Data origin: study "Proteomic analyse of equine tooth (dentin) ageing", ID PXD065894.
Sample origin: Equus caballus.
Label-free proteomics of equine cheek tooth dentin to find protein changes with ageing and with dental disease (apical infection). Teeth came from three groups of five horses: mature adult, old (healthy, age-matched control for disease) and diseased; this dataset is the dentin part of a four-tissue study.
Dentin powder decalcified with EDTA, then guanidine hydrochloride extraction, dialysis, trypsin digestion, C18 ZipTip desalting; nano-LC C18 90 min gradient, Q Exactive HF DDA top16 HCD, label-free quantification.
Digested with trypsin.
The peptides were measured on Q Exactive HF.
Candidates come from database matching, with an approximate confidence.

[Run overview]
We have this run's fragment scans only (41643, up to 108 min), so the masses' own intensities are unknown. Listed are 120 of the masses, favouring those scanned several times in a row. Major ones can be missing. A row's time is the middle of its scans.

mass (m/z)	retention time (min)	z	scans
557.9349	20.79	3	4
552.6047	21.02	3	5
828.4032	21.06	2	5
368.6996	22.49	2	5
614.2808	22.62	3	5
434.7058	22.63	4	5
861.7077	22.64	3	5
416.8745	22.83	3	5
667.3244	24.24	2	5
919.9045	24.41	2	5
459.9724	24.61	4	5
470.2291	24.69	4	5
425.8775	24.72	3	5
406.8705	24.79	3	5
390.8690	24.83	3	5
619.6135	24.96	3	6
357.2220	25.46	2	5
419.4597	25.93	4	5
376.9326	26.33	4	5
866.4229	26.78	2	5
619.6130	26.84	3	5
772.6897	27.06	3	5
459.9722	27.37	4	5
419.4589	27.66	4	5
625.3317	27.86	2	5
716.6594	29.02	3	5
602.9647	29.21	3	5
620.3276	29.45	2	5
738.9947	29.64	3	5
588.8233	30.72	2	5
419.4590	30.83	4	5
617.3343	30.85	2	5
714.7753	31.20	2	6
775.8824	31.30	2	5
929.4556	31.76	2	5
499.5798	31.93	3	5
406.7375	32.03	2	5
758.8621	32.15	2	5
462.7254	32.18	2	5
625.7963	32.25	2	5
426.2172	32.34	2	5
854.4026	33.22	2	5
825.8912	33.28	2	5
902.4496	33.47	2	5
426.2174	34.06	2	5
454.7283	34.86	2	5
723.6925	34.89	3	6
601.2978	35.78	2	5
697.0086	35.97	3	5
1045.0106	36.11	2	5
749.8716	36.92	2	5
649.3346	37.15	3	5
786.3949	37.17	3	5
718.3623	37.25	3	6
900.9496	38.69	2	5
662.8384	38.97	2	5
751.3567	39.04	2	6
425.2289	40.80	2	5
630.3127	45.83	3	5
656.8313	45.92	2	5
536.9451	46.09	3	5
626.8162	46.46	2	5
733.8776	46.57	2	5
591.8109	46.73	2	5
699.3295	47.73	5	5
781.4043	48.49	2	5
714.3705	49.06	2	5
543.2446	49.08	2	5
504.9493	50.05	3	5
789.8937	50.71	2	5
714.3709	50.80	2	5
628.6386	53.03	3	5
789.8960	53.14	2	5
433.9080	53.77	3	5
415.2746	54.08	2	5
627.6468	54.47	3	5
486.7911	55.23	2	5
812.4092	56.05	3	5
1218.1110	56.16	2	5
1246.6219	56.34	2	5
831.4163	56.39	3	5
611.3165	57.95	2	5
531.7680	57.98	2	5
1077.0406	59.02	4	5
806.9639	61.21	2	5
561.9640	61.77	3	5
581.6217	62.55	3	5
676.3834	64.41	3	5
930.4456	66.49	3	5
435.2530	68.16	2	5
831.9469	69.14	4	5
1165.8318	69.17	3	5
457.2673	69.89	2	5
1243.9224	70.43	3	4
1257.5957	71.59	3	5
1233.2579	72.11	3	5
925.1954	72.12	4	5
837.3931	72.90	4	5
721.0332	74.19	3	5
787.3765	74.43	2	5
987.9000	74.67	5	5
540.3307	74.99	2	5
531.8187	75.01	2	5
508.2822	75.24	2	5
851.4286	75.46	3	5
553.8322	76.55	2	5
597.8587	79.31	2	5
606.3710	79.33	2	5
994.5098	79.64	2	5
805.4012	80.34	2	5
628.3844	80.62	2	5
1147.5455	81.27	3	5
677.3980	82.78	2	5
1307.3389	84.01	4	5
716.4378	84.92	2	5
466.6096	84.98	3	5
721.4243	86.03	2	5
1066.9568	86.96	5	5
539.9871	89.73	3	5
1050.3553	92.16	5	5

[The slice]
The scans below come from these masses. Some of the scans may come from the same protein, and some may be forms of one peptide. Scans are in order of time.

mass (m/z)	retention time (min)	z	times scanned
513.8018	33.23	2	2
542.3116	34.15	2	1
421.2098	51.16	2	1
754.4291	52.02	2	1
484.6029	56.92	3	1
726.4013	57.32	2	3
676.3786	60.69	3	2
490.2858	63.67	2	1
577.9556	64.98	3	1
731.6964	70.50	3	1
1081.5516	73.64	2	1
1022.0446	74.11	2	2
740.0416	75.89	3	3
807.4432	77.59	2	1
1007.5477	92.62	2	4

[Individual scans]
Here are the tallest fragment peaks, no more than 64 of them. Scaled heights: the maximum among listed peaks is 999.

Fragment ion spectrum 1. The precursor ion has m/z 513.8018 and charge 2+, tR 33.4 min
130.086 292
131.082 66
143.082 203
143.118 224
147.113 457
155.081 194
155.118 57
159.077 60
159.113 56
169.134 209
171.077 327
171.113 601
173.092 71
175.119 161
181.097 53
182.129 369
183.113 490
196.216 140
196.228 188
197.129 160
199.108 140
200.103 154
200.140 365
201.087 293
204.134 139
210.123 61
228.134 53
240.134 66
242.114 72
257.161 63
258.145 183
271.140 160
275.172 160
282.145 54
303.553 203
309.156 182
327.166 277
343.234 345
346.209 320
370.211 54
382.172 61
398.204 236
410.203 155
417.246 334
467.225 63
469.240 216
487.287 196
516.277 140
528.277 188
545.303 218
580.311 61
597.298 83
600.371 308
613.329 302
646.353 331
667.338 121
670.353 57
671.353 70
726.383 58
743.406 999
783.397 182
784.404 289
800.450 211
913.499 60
Sequence: IGIPTQAAQK (firm)
Protein: Carboxylic ester hydrolase (LOC100050685, A0A9L0SFT5)
Peaks accounted for: 130.086: y1-NH3 | 143.118: a2 | 147.113: y1 | 171.113: b2 | 257.161: y2-H2O | 258.145: y2-NH3 | 271.140: internal-QAA | 275.172: y2 | 309.156: internal-PTQ-H2O | 327.166: internal-PTQ | 346.209: y3 | 398.204: internal-PTQA | 417.246: y4 | 469.240: internal-PTQAA | 528.277: y5-NH3 | 545.303: y5 | 597.298: internal-PTQAAQ | 646.353: y6 | 726.383: y7-NH3 | 743.406: y7

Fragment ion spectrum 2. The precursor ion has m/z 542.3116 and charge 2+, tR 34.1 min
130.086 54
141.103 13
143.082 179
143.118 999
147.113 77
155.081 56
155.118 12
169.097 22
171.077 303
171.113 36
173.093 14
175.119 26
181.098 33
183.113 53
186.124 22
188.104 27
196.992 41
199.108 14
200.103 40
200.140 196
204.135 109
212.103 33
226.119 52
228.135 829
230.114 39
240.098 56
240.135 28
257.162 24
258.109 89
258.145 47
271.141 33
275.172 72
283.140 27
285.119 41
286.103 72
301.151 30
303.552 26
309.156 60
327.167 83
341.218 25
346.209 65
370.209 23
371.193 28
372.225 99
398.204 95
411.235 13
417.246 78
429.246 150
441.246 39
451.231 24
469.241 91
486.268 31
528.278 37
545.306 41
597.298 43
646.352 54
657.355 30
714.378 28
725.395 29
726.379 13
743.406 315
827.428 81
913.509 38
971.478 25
Compared with scan 1, the neutral mass is about 57.02 Da heavier. Shared peaks include scan 1's y1, y2, y3, y4, y5, y6 and y7. Shifted by that mass: scan 1's b2 to 228.135.
Sequence: [Carbamidomethyl]-IGIPTQAAQK (good)
Protein: Carboxylic ester hydrolase (LOC100050685, A0A9L0SFT5)
Peaks accounted for: 130.086: y1-NH3 | 143.082: internal-AA | 143.118: a1 | 147.113: y1 | 171.113: b1 | 181.098: internal-PT-H2O | 199.108: internal-PT | 200.103: internal-QA | 200.140: a2 | 212.103: internal-TQ-H2O | 228.135: b2 | 230.114: internal-TQ | 257.162: y2-H2O | 258.145: y2-NH3 | 271.141: internal-QAA | 275.172: y2 | 283.140: internal-TQA-H2O | 301.151: internal-TQA | 309.156: internal-PTQ-H2O | 327.167: internal-PTQ | 341.218: b3 | 346.209: y3 | 398.204: internal-PTQA | 417.246: y4 | 469.241: internal-PTQAA | 528.278: y5-NH3 | 545.306: y5 | 597.298: internal-PTQAAQ | 646.352: y6 | 725.395: y7-H2O | 726.379: y7-NH3 | 743.406: y7 | 913.509: y9

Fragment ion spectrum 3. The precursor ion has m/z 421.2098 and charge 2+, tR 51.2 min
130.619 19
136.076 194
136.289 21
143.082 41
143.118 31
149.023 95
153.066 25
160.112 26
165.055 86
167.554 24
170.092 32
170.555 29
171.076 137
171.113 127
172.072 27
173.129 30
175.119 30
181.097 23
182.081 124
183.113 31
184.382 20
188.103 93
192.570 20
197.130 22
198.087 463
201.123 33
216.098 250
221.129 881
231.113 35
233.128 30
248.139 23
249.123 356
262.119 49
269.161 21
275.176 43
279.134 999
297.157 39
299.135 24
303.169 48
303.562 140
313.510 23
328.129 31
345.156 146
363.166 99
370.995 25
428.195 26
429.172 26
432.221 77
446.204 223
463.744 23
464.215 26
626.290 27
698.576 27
Sequence: TFNTVPY (good)
Protein: Carboxylic ester hydrolase (LOC100050685, A0A9L0SFT5)
Peaks accounted for: 136.076: immonium Y | 173.129: internal-TV-CO | 182.081: y1 | 183.113: internal-TV-H2O | 188.103: internal-NT-CO | 197.130: internal-VP | 198.087: internal-NT-H2O | 201.123: internal-TV | 216.098: internal-NT | 221.129: a2 | 231.113: b2-H2O | 249.123: b2 | 262.119: internal-FN | 279.134: y2 | 345.156: b3-H2O | 363.166: b3 | 446.204: b4-H2O | 464.215: b4

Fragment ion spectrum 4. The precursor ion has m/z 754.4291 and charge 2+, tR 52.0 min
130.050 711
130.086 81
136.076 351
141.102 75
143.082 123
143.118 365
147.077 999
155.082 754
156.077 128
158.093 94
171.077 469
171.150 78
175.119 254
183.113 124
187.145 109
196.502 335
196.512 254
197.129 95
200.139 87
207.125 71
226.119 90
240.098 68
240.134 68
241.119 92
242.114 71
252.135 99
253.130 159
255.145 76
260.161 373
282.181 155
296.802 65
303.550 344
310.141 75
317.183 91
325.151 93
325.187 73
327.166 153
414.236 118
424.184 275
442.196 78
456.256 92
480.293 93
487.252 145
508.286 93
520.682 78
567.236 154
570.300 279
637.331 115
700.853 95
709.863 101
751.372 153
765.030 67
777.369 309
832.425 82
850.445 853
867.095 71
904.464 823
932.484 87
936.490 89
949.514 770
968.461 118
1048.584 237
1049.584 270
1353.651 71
Sequence: VLSAHENVVVVTIQ (firm)
Protein: Carboxylic ester hydrolase (LOC100050685, A0A9L0SFT5)
Peaks accounted for: 130.050: y1-NH3 | 147.077: y1 | 260.161: y2 | 282.181: b3-H2O | 480.293: a5 | 508.286: b5 | 637.331: b6 | 751.372: b7 | 832.425: b8-H2O | 850.445: b8 | 932.484: b9-NH3 | 949.514: b9 | 1048.584: b10 | 1049.584: b10 13C

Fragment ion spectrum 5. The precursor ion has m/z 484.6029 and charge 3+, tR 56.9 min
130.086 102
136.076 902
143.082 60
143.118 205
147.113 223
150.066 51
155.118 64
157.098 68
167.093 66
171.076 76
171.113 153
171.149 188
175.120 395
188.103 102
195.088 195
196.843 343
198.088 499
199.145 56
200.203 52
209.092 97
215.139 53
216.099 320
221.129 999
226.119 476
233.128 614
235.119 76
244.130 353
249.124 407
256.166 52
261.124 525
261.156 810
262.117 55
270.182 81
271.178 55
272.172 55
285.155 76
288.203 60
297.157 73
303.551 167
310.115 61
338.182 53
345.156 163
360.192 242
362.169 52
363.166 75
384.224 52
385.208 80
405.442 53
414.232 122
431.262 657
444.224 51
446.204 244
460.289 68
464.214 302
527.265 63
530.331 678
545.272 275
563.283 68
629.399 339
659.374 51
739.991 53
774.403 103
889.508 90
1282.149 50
Relative to scan 3, the neutral mass is about 610.38 Da heavier. Shared peaks include scan 3's b2, b3 and b4. Moved by the same mass: scan 3's y2 to 889.508 (y8 here).
Sequence: TFNTVPYVVGLNK (firm)
Protein: Carboxylic ester hydrolase (LOC100050685, A0A9L0SFT5)
Peaks accounted for: 130.086: y1-NH3 | 136.076: immonium Y | 143.118: internal-GL-CO | 147.113: y1 | 157.098: internal-VG | 171.113: internal-GL | 171.149: internal-VV-CO | 188.103: internal-NT-CO | 198.088: internal-NT-H2O | 199.145: internal-VV | 216.099: internal-NT | 221.129: a2 | 233.128: internal-PY-CO | 244.130: y2-NH3 | 249.124: b2 | 256.166: internal-VVG | 261.124: internal-PY | 261.156: y2 | 262.117: internal-FN | 270.182: internal-VGL | 285.155: internal-GLN | 345.156: b3-H2O | 360.192: internal-VPY | 363.166: b3 | 384.224: internal-VGLN | 414.232: y4-NH3 | 431.262: y4 | 446.204: b4-H2O | 464.214: b4 | 530.331: y5 | 545.272: b5-H2O | 563.283: b5 | 629.399: y6 | 889.508: y8

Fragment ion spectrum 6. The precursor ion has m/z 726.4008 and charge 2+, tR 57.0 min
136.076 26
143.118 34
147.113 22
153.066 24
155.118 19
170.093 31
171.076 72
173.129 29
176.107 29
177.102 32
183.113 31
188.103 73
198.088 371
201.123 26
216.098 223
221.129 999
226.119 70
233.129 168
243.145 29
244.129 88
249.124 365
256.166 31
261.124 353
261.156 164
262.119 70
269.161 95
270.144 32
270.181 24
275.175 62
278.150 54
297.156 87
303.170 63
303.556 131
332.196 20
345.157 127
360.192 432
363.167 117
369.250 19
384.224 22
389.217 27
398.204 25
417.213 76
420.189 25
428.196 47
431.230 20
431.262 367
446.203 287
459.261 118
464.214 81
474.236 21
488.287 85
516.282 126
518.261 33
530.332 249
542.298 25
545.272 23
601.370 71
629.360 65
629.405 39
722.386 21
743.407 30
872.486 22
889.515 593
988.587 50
Same neutral mass as scan 5, in a different charge state and at about the same time. Recurring here: that scan's b3, b4, y1, y2, y4, y5, y6 and y8.
Sequence: TFNTVPYVVGLNK (firm)
Protein: Carboxylic ester hydrolase (LOC100050685, A0A9L0SFT5)
Peaks accounted for: 136.076: immonium Y | 147.113: y1 | 173.129: internal-TV-CO | 183.113: internal-TV-H2O | 188.103: internal-NT-CO | 198.088: internal-NT-H2O | 201.123: internal-TV | 216.098: internal-NT | 221.129: a2 | 233.129: internal-PY-CO | 243.145: y2-H2O | 244.129: y2-NH3 | 249.124: b2 | 256.166: internal-VVG | 261.124: internal-PY | 261.156: y2 | 262.119: internal-FN | 270.181: internal-VGL | 345.157: b3-H2O | 360.192: internal-VPY | 363.167: b3 | 369.250: internal-VVGL | 384.224: internal-VGLN | 431.262: y4 | 446.203: b4-H2O | 459.261: internal-VPYV | 464.214: b4 | 516.282: internal-PYVVG | 530.332: y5 | 545.272: b5-H2O | 629.405: y6 | 872.486: y8-NH3 | 889.515: y8 | 988.587: y9

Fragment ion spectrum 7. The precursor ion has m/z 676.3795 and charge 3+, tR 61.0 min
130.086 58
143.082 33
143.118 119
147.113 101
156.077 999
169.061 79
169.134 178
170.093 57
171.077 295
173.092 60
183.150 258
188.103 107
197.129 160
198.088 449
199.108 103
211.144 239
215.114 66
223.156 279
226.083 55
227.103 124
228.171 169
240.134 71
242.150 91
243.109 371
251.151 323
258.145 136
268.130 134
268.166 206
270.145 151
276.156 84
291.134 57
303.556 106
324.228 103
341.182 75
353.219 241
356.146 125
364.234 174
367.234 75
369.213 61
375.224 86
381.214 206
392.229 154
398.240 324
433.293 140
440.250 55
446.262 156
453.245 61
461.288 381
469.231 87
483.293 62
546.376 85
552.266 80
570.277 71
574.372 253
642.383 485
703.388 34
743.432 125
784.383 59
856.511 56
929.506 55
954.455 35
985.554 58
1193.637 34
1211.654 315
Sequence: [Carbamidomethyl]-ANPILHIPEELTPVAVEK (fair)
Protein: Carboxylic ester hydrolase (LOC100050685, A0A9L0SFT5), if the peptide is right
Peaks accounted for: 130.086: y1-NH3 | 147.113: y1 | 215.114: a2 | 226.083: b2-NH3 | 243.109: b2 | 258.145: y2-H2O | 268.166: internal-PVA | 276.156: y2 | 324.228: internal-PIL | 356.146: internal-PEE | 364.234: internal-ILH | 367.234: internal-PVAV | 369.213: internal-TPVA | 375.224: y3 | 446.262: y4 | 453.245: b4 | 461.288: internal-PILH | 469.231: internal-IPEE | 570.277: internal-PEELT | 574.372: internal-PILHI | 642.383: y6 | 703.388: b6 | 743.432: y7 | 856.511: y8 | 985.554: y9 | 1193.637: y11-H2O | 1211.654: y11

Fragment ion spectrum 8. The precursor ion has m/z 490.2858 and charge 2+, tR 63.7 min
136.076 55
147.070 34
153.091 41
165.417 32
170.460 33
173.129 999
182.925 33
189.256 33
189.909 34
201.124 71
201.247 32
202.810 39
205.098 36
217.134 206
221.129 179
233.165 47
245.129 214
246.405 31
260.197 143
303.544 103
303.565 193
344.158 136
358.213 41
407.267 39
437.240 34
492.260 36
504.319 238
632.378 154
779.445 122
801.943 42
Sequence: SLFGAPFLK (firm)
Protein: Carboxylic ester hydrolase (LOC100050685, A0A9L0SFT5)
Peaks accounted for: 173.129: a2 | 201.124: b2 | 205.098: internal-FG | 217.134: internal-PF-CO | 245.129: internal-PF | 260.197: y2 | 358.213: internal-PFL | 407.267: y3 | 504.319: y4 | 632.378: y6 | 779.445: y7

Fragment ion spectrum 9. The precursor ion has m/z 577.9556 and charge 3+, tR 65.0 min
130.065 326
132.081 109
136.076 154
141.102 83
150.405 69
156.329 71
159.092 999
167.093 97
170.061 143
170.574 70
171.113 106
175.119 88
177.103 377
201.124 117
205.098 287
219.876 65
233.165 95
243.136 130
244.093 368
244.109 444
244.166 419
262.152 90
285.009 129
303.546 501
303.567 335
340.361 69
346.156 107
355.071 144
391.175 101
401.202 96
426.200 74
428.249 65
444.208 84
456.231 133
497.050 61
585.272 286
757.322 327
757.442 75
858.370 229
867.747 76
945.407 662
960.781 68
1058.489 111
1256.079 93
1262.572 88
Sequence: LGIWGFLSTGDEH[Carbamidomethyl]SR (fair)
Protein: Carboxylic ester hydrolase (LOC100050685, A0A9L0SFT5), if the peptide is right
Peaks accounted for: 159.092: immonium W | 171.113: b2 | 175.119: y1 | 262.152: y2 | 391.175: internal-WGF | 456.231: y3 | 585.272: y4 | 757.322: y6 | 858.370: y7 | 945.407: y8 | 1058.489: y9 | 1262.572: y11

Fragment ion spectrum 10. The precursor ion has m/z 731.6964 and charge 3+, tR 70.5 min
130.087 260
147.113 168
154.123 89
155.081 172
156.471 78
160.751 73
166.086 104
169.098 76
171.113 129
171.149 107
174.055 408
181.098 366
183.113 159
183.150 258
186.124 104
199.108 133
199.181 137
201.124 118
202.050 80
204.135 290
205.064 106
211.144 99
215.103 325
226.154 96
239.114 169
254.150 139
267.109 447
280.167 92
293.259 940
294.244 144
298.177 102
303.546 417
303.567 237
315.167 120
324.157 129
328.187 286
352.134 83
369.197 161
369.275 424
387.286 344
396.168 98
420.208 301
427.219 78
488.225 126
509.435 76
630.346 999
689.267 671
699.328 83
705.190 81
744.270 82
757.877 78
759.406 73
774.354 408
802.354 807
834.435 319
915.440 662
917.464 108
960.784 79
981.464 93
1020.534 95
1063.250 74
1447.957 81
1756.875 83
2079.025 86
Sequence: HEFGW[Dioxidation]ILPTVM[Oxidation]GFPLSEGK (good)
Protein: Carboxylic ester hydrolase (LOC100050685, A0A9L0SFT5)
Peaks accounted for: 130.087: y1-NH3 | 147.113: y1 | 186.124: y2-H2O | 204.135: y2 | 239.114: a2 | 267.109: b2 | 280.167: internal-PTV-H2O | 298.177: internal-PTV | 315.167: y3-H2O | 352.134: internal-M[Oxidation]GF | 396.168: b3-H2O | 420.208: y4 | 427.219: internal-PLSE | 630.346: y6 | 689.267: b5 | 759.406: y7-H2O | 774.354: a6 | 802.354: b6 | 834.435: y8 | 915.440: b7 | 981.464: y9

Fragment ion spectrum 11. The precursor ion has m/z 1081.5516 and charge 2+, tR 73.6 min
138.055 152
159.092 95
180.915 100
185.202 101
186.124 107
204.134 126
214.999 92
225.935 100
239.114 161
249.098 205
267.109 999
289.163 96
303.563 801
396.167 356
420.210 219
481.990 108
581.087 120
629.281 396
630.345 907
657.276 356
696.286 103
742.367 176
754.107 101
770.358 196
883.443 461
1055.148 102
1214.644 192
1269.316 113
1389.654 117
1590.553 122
Sequence: HEFGWILPTVM[Oxidation]GFPLSEGK at M+1 (fair); else HEFGWILP[Oxidation]TVMGFPLSEGK at M+1 (speculative)
Protein: Carboxylic ester hydrolase (LOC100050685, A0A9L0SFT5)
Peaks accounted for (best match): 159.092: immonium W | 186.124: y2-H2O | 204.134: y2 | 239.114: a2 | 249.098: b2-H2O | 267.109: b2 | 396.167: b3-H2O | 420.210: y4 | 629.281: a5 | 630.345: y6 | 657.276: b5 | 742.367: a6 | 770.358: b6 | 883.443: b7 | 1214.644: y12-CH4SO

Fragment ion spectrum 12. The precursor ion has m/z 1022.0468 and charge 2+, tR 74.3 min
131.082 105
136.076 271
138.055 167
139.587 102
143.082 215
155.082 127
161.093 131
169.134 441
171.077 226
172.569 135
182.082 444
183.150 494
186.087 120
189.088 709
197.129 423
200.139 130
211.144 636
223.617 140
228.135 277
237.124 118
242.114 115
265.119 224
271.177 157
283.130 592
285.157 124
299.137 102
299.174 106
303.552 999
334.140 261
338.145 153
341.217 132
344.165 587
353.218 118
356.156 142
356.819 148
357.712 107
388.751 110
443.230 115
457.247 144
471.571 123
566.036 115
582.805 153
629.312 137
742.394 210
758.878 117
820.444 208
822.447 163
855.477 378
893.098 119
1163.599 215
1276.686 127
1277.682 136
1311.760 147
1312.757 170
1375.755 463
Sequence: LPVM[Oxidation]VWIHGGGLVLGGASTY (good)
Protein: Carboxylic ester hydrolase (LOC100050685, A0A9L0SFT5)
Peaks accounted for: 136.076: immonium Y | 182.082: y1 | 183.150: a2 | 186.087: internal-GGA | 211.144: b2 | 228.135: internal-GGL | 265.119: y2-H2O | 283.130: y2 | 285.157: internal-GGGL | 299.174: internal-LGGA | 344.165: internal-PVM[Oxidation] | 443.230: internal-PVM[Oxidation]V | 457.247: b4 | 629.312: internal-PVM[Oxidation]VW | 742.394: b6 | 855.477: b7 | 1163.599: b11 | 1276.686: b12 | 1277.682: b12 13C | 1311.760: b13-CH4SO | 1312.757: b13-CH4SO 13C | 1375.755: b13

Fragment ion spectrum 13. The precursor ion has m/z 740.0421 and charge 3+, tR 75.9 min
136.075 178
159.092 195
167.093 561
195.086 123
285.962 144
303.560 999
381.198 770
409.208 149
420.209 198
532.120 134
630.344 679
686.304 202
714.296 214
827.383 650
Sequence: [Carbamidomethyl]-HEFGWILPTVM[Oxidation]GFPLSEGK (speculative); else [Carbamidomethyl]-HEFGWILP[Oxidation]TVMGFPLSEGK (speculative)
Protein: Carboxylic ester hydrolase (LOC100050685, A0A9L0SFT5), if the peptide is right
Peaks accounted for (best match): 159.092: immonium W | 167.093: y3 2+ | 195.086: b1 | 409.208: y8-NH3 2+ | 420.209: y4 | 630.344: y6 | 686.304: a5 | 714.296: b5 | 827.383: b6

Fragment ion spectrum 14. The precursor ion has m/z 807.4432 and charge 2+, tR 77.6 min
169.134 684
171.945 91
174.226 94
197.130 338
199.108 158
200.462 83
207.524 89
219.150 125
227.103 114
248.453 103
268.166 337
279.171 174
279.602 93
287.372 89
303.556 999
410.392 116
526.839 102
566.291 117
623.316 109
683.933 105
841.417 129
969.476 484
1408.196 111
Sequence: HVSLEGFAQPVAVFL (good)
Protein: Carboxylic ester hydrolase (LOC100050685, A0A9L0SFT5)
Peaks accounted for: 268.166: internal-PVA | 279.171: y2 | 566.291: b5 | 623.316: b6 | 841.417: b8 | 969.476: b9

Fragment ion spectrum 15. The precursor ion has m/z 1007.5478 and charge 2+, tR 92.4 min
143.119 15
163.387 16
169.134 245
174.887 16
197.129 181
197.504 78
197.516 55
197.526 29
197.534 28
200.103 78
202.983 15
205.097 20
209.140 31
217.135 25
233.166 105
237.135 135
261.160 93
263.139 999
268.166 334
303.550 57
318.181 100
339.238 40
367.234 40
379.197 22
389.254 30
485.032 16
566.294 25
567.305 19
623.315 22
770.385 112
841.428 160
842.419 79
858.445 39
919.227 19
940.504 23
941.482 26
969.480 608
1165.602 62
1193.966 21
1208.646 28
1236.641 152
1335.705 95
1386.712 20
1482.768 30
Compared with scan 14, the neutral mass is about 400.21 Da heavier. The peaks in common include that scan's b5, b6, b8 and b9.
Sequence: HVSLEGFAQPVAVFLGVPF (firm)
Protein: a variant or close relative of Carboxylic ester hydrolase (LOC100050685, A0A9L0SFT5)
Peaks accounted for: 169.134: internal-PV-CO | 197.129: internal-PV | 200.103: internal-AQ | 205.097: internal-GF | 209.140: a2 | 233.166: internal-FL-CO | 237.135: b2 | 261.160: internal-FL | 263.139: y2 | 268.166: internal-PVA | 318.181: internal-AVF | 367.234: internal-PVAV | 566.294: b5 | 623.315: b6 | 770.385: b7 | 841.428: b8 | 941.482: a9 | 969.480: b9 | 1165.602: b11 | 1208.646: a12 | 1236.641: b12 | 1335.705: b13 | 1482.768: b14

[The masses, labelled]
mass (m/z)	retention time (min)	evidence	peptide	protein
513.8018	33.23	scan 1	IGIPTQAAQK	Carboxylic ester hydrolase (A0A9L0SFT5)
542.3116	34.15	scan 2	[Carbamidomethyl]-IGIPTQAAQK	Carboxylic ester hydrolase (A0A9L0SFT5)
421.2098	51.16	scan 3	TFNTVPY	Carboxylic ester hydrolase (A0A9L0SFT5)
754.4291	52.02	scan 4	VLSAHENVVVVTIQ	Carboxylic ester hydrolase (A0A9L0SFT5)
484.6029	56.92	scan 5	TFNTVPYVVGLNK	Carboxylic ester hydrolase (A0A9L0SFT5)
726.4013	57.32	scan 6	TFNTVPYVVGLNK	Carboxylic ester hydrolase (A0A9L0SFT5)
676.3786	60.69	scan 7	[Carbamidomethyl]-ANPILHIPEELTPVAVEK (uncertain)	Carboxylic ester hydrolase (A0A9L0SFT5), if the peptide is right
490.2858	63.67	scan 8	SLFGAPFLK	Carboxylic ester hydrolase (A0A9L0SFT5)
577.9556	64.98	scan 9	LGIWGFLSTGDEH[Carbamidomethyl]SR (uncertain)	Carboxylic ester hydrolase (A0A9L0SFT5), if the peptide is right
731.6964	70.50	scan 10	HEFGW[Dioxidation]ILPTVM[Oxidation]GFPLSEGK	Carboxylic ester hydrolase (A0A9L0SFT5)
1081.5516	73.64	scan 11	HEFGWILPTVM[Oxidation]GFPLSEGK at M+1 (site uncertain)	Carboxylic ester hydrolase (A0A9L0SFT5)
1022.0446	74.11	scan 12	LPVM[Oxidation]VWIHGGGLVLGGASTY	Carboxylic ester hydrolase (A0A9L0SFT5)
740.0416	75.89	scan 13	[Carbamidomethyl]-HEFGWILPTVM[Oxidation]GFPLSEGK (only a guess)	Carboxylic ester hydrolase (A0A9L0SFT5), if the peptide is right
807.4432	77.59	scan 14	HVSLEGFAQPVAVFL	Carboxylic ester hydrolase (A0A9L0SFT5)
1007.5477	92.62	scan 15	HVSLEGFAQPVAVFLGVPF	a variant or close relative of Carboxylic ester hydrolase (A0A9L0SFT5)

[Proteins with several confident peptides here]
- Scans 1, 2, 3, 4, 5, 6, 8, 10, 11, 12, 14 and 15: 9 peptides of Carboxylic ester hydrolase (LOC100050685, A0A9L0SFT5) or of its close relatives. Scans 7, 9 and 13 may belong here too.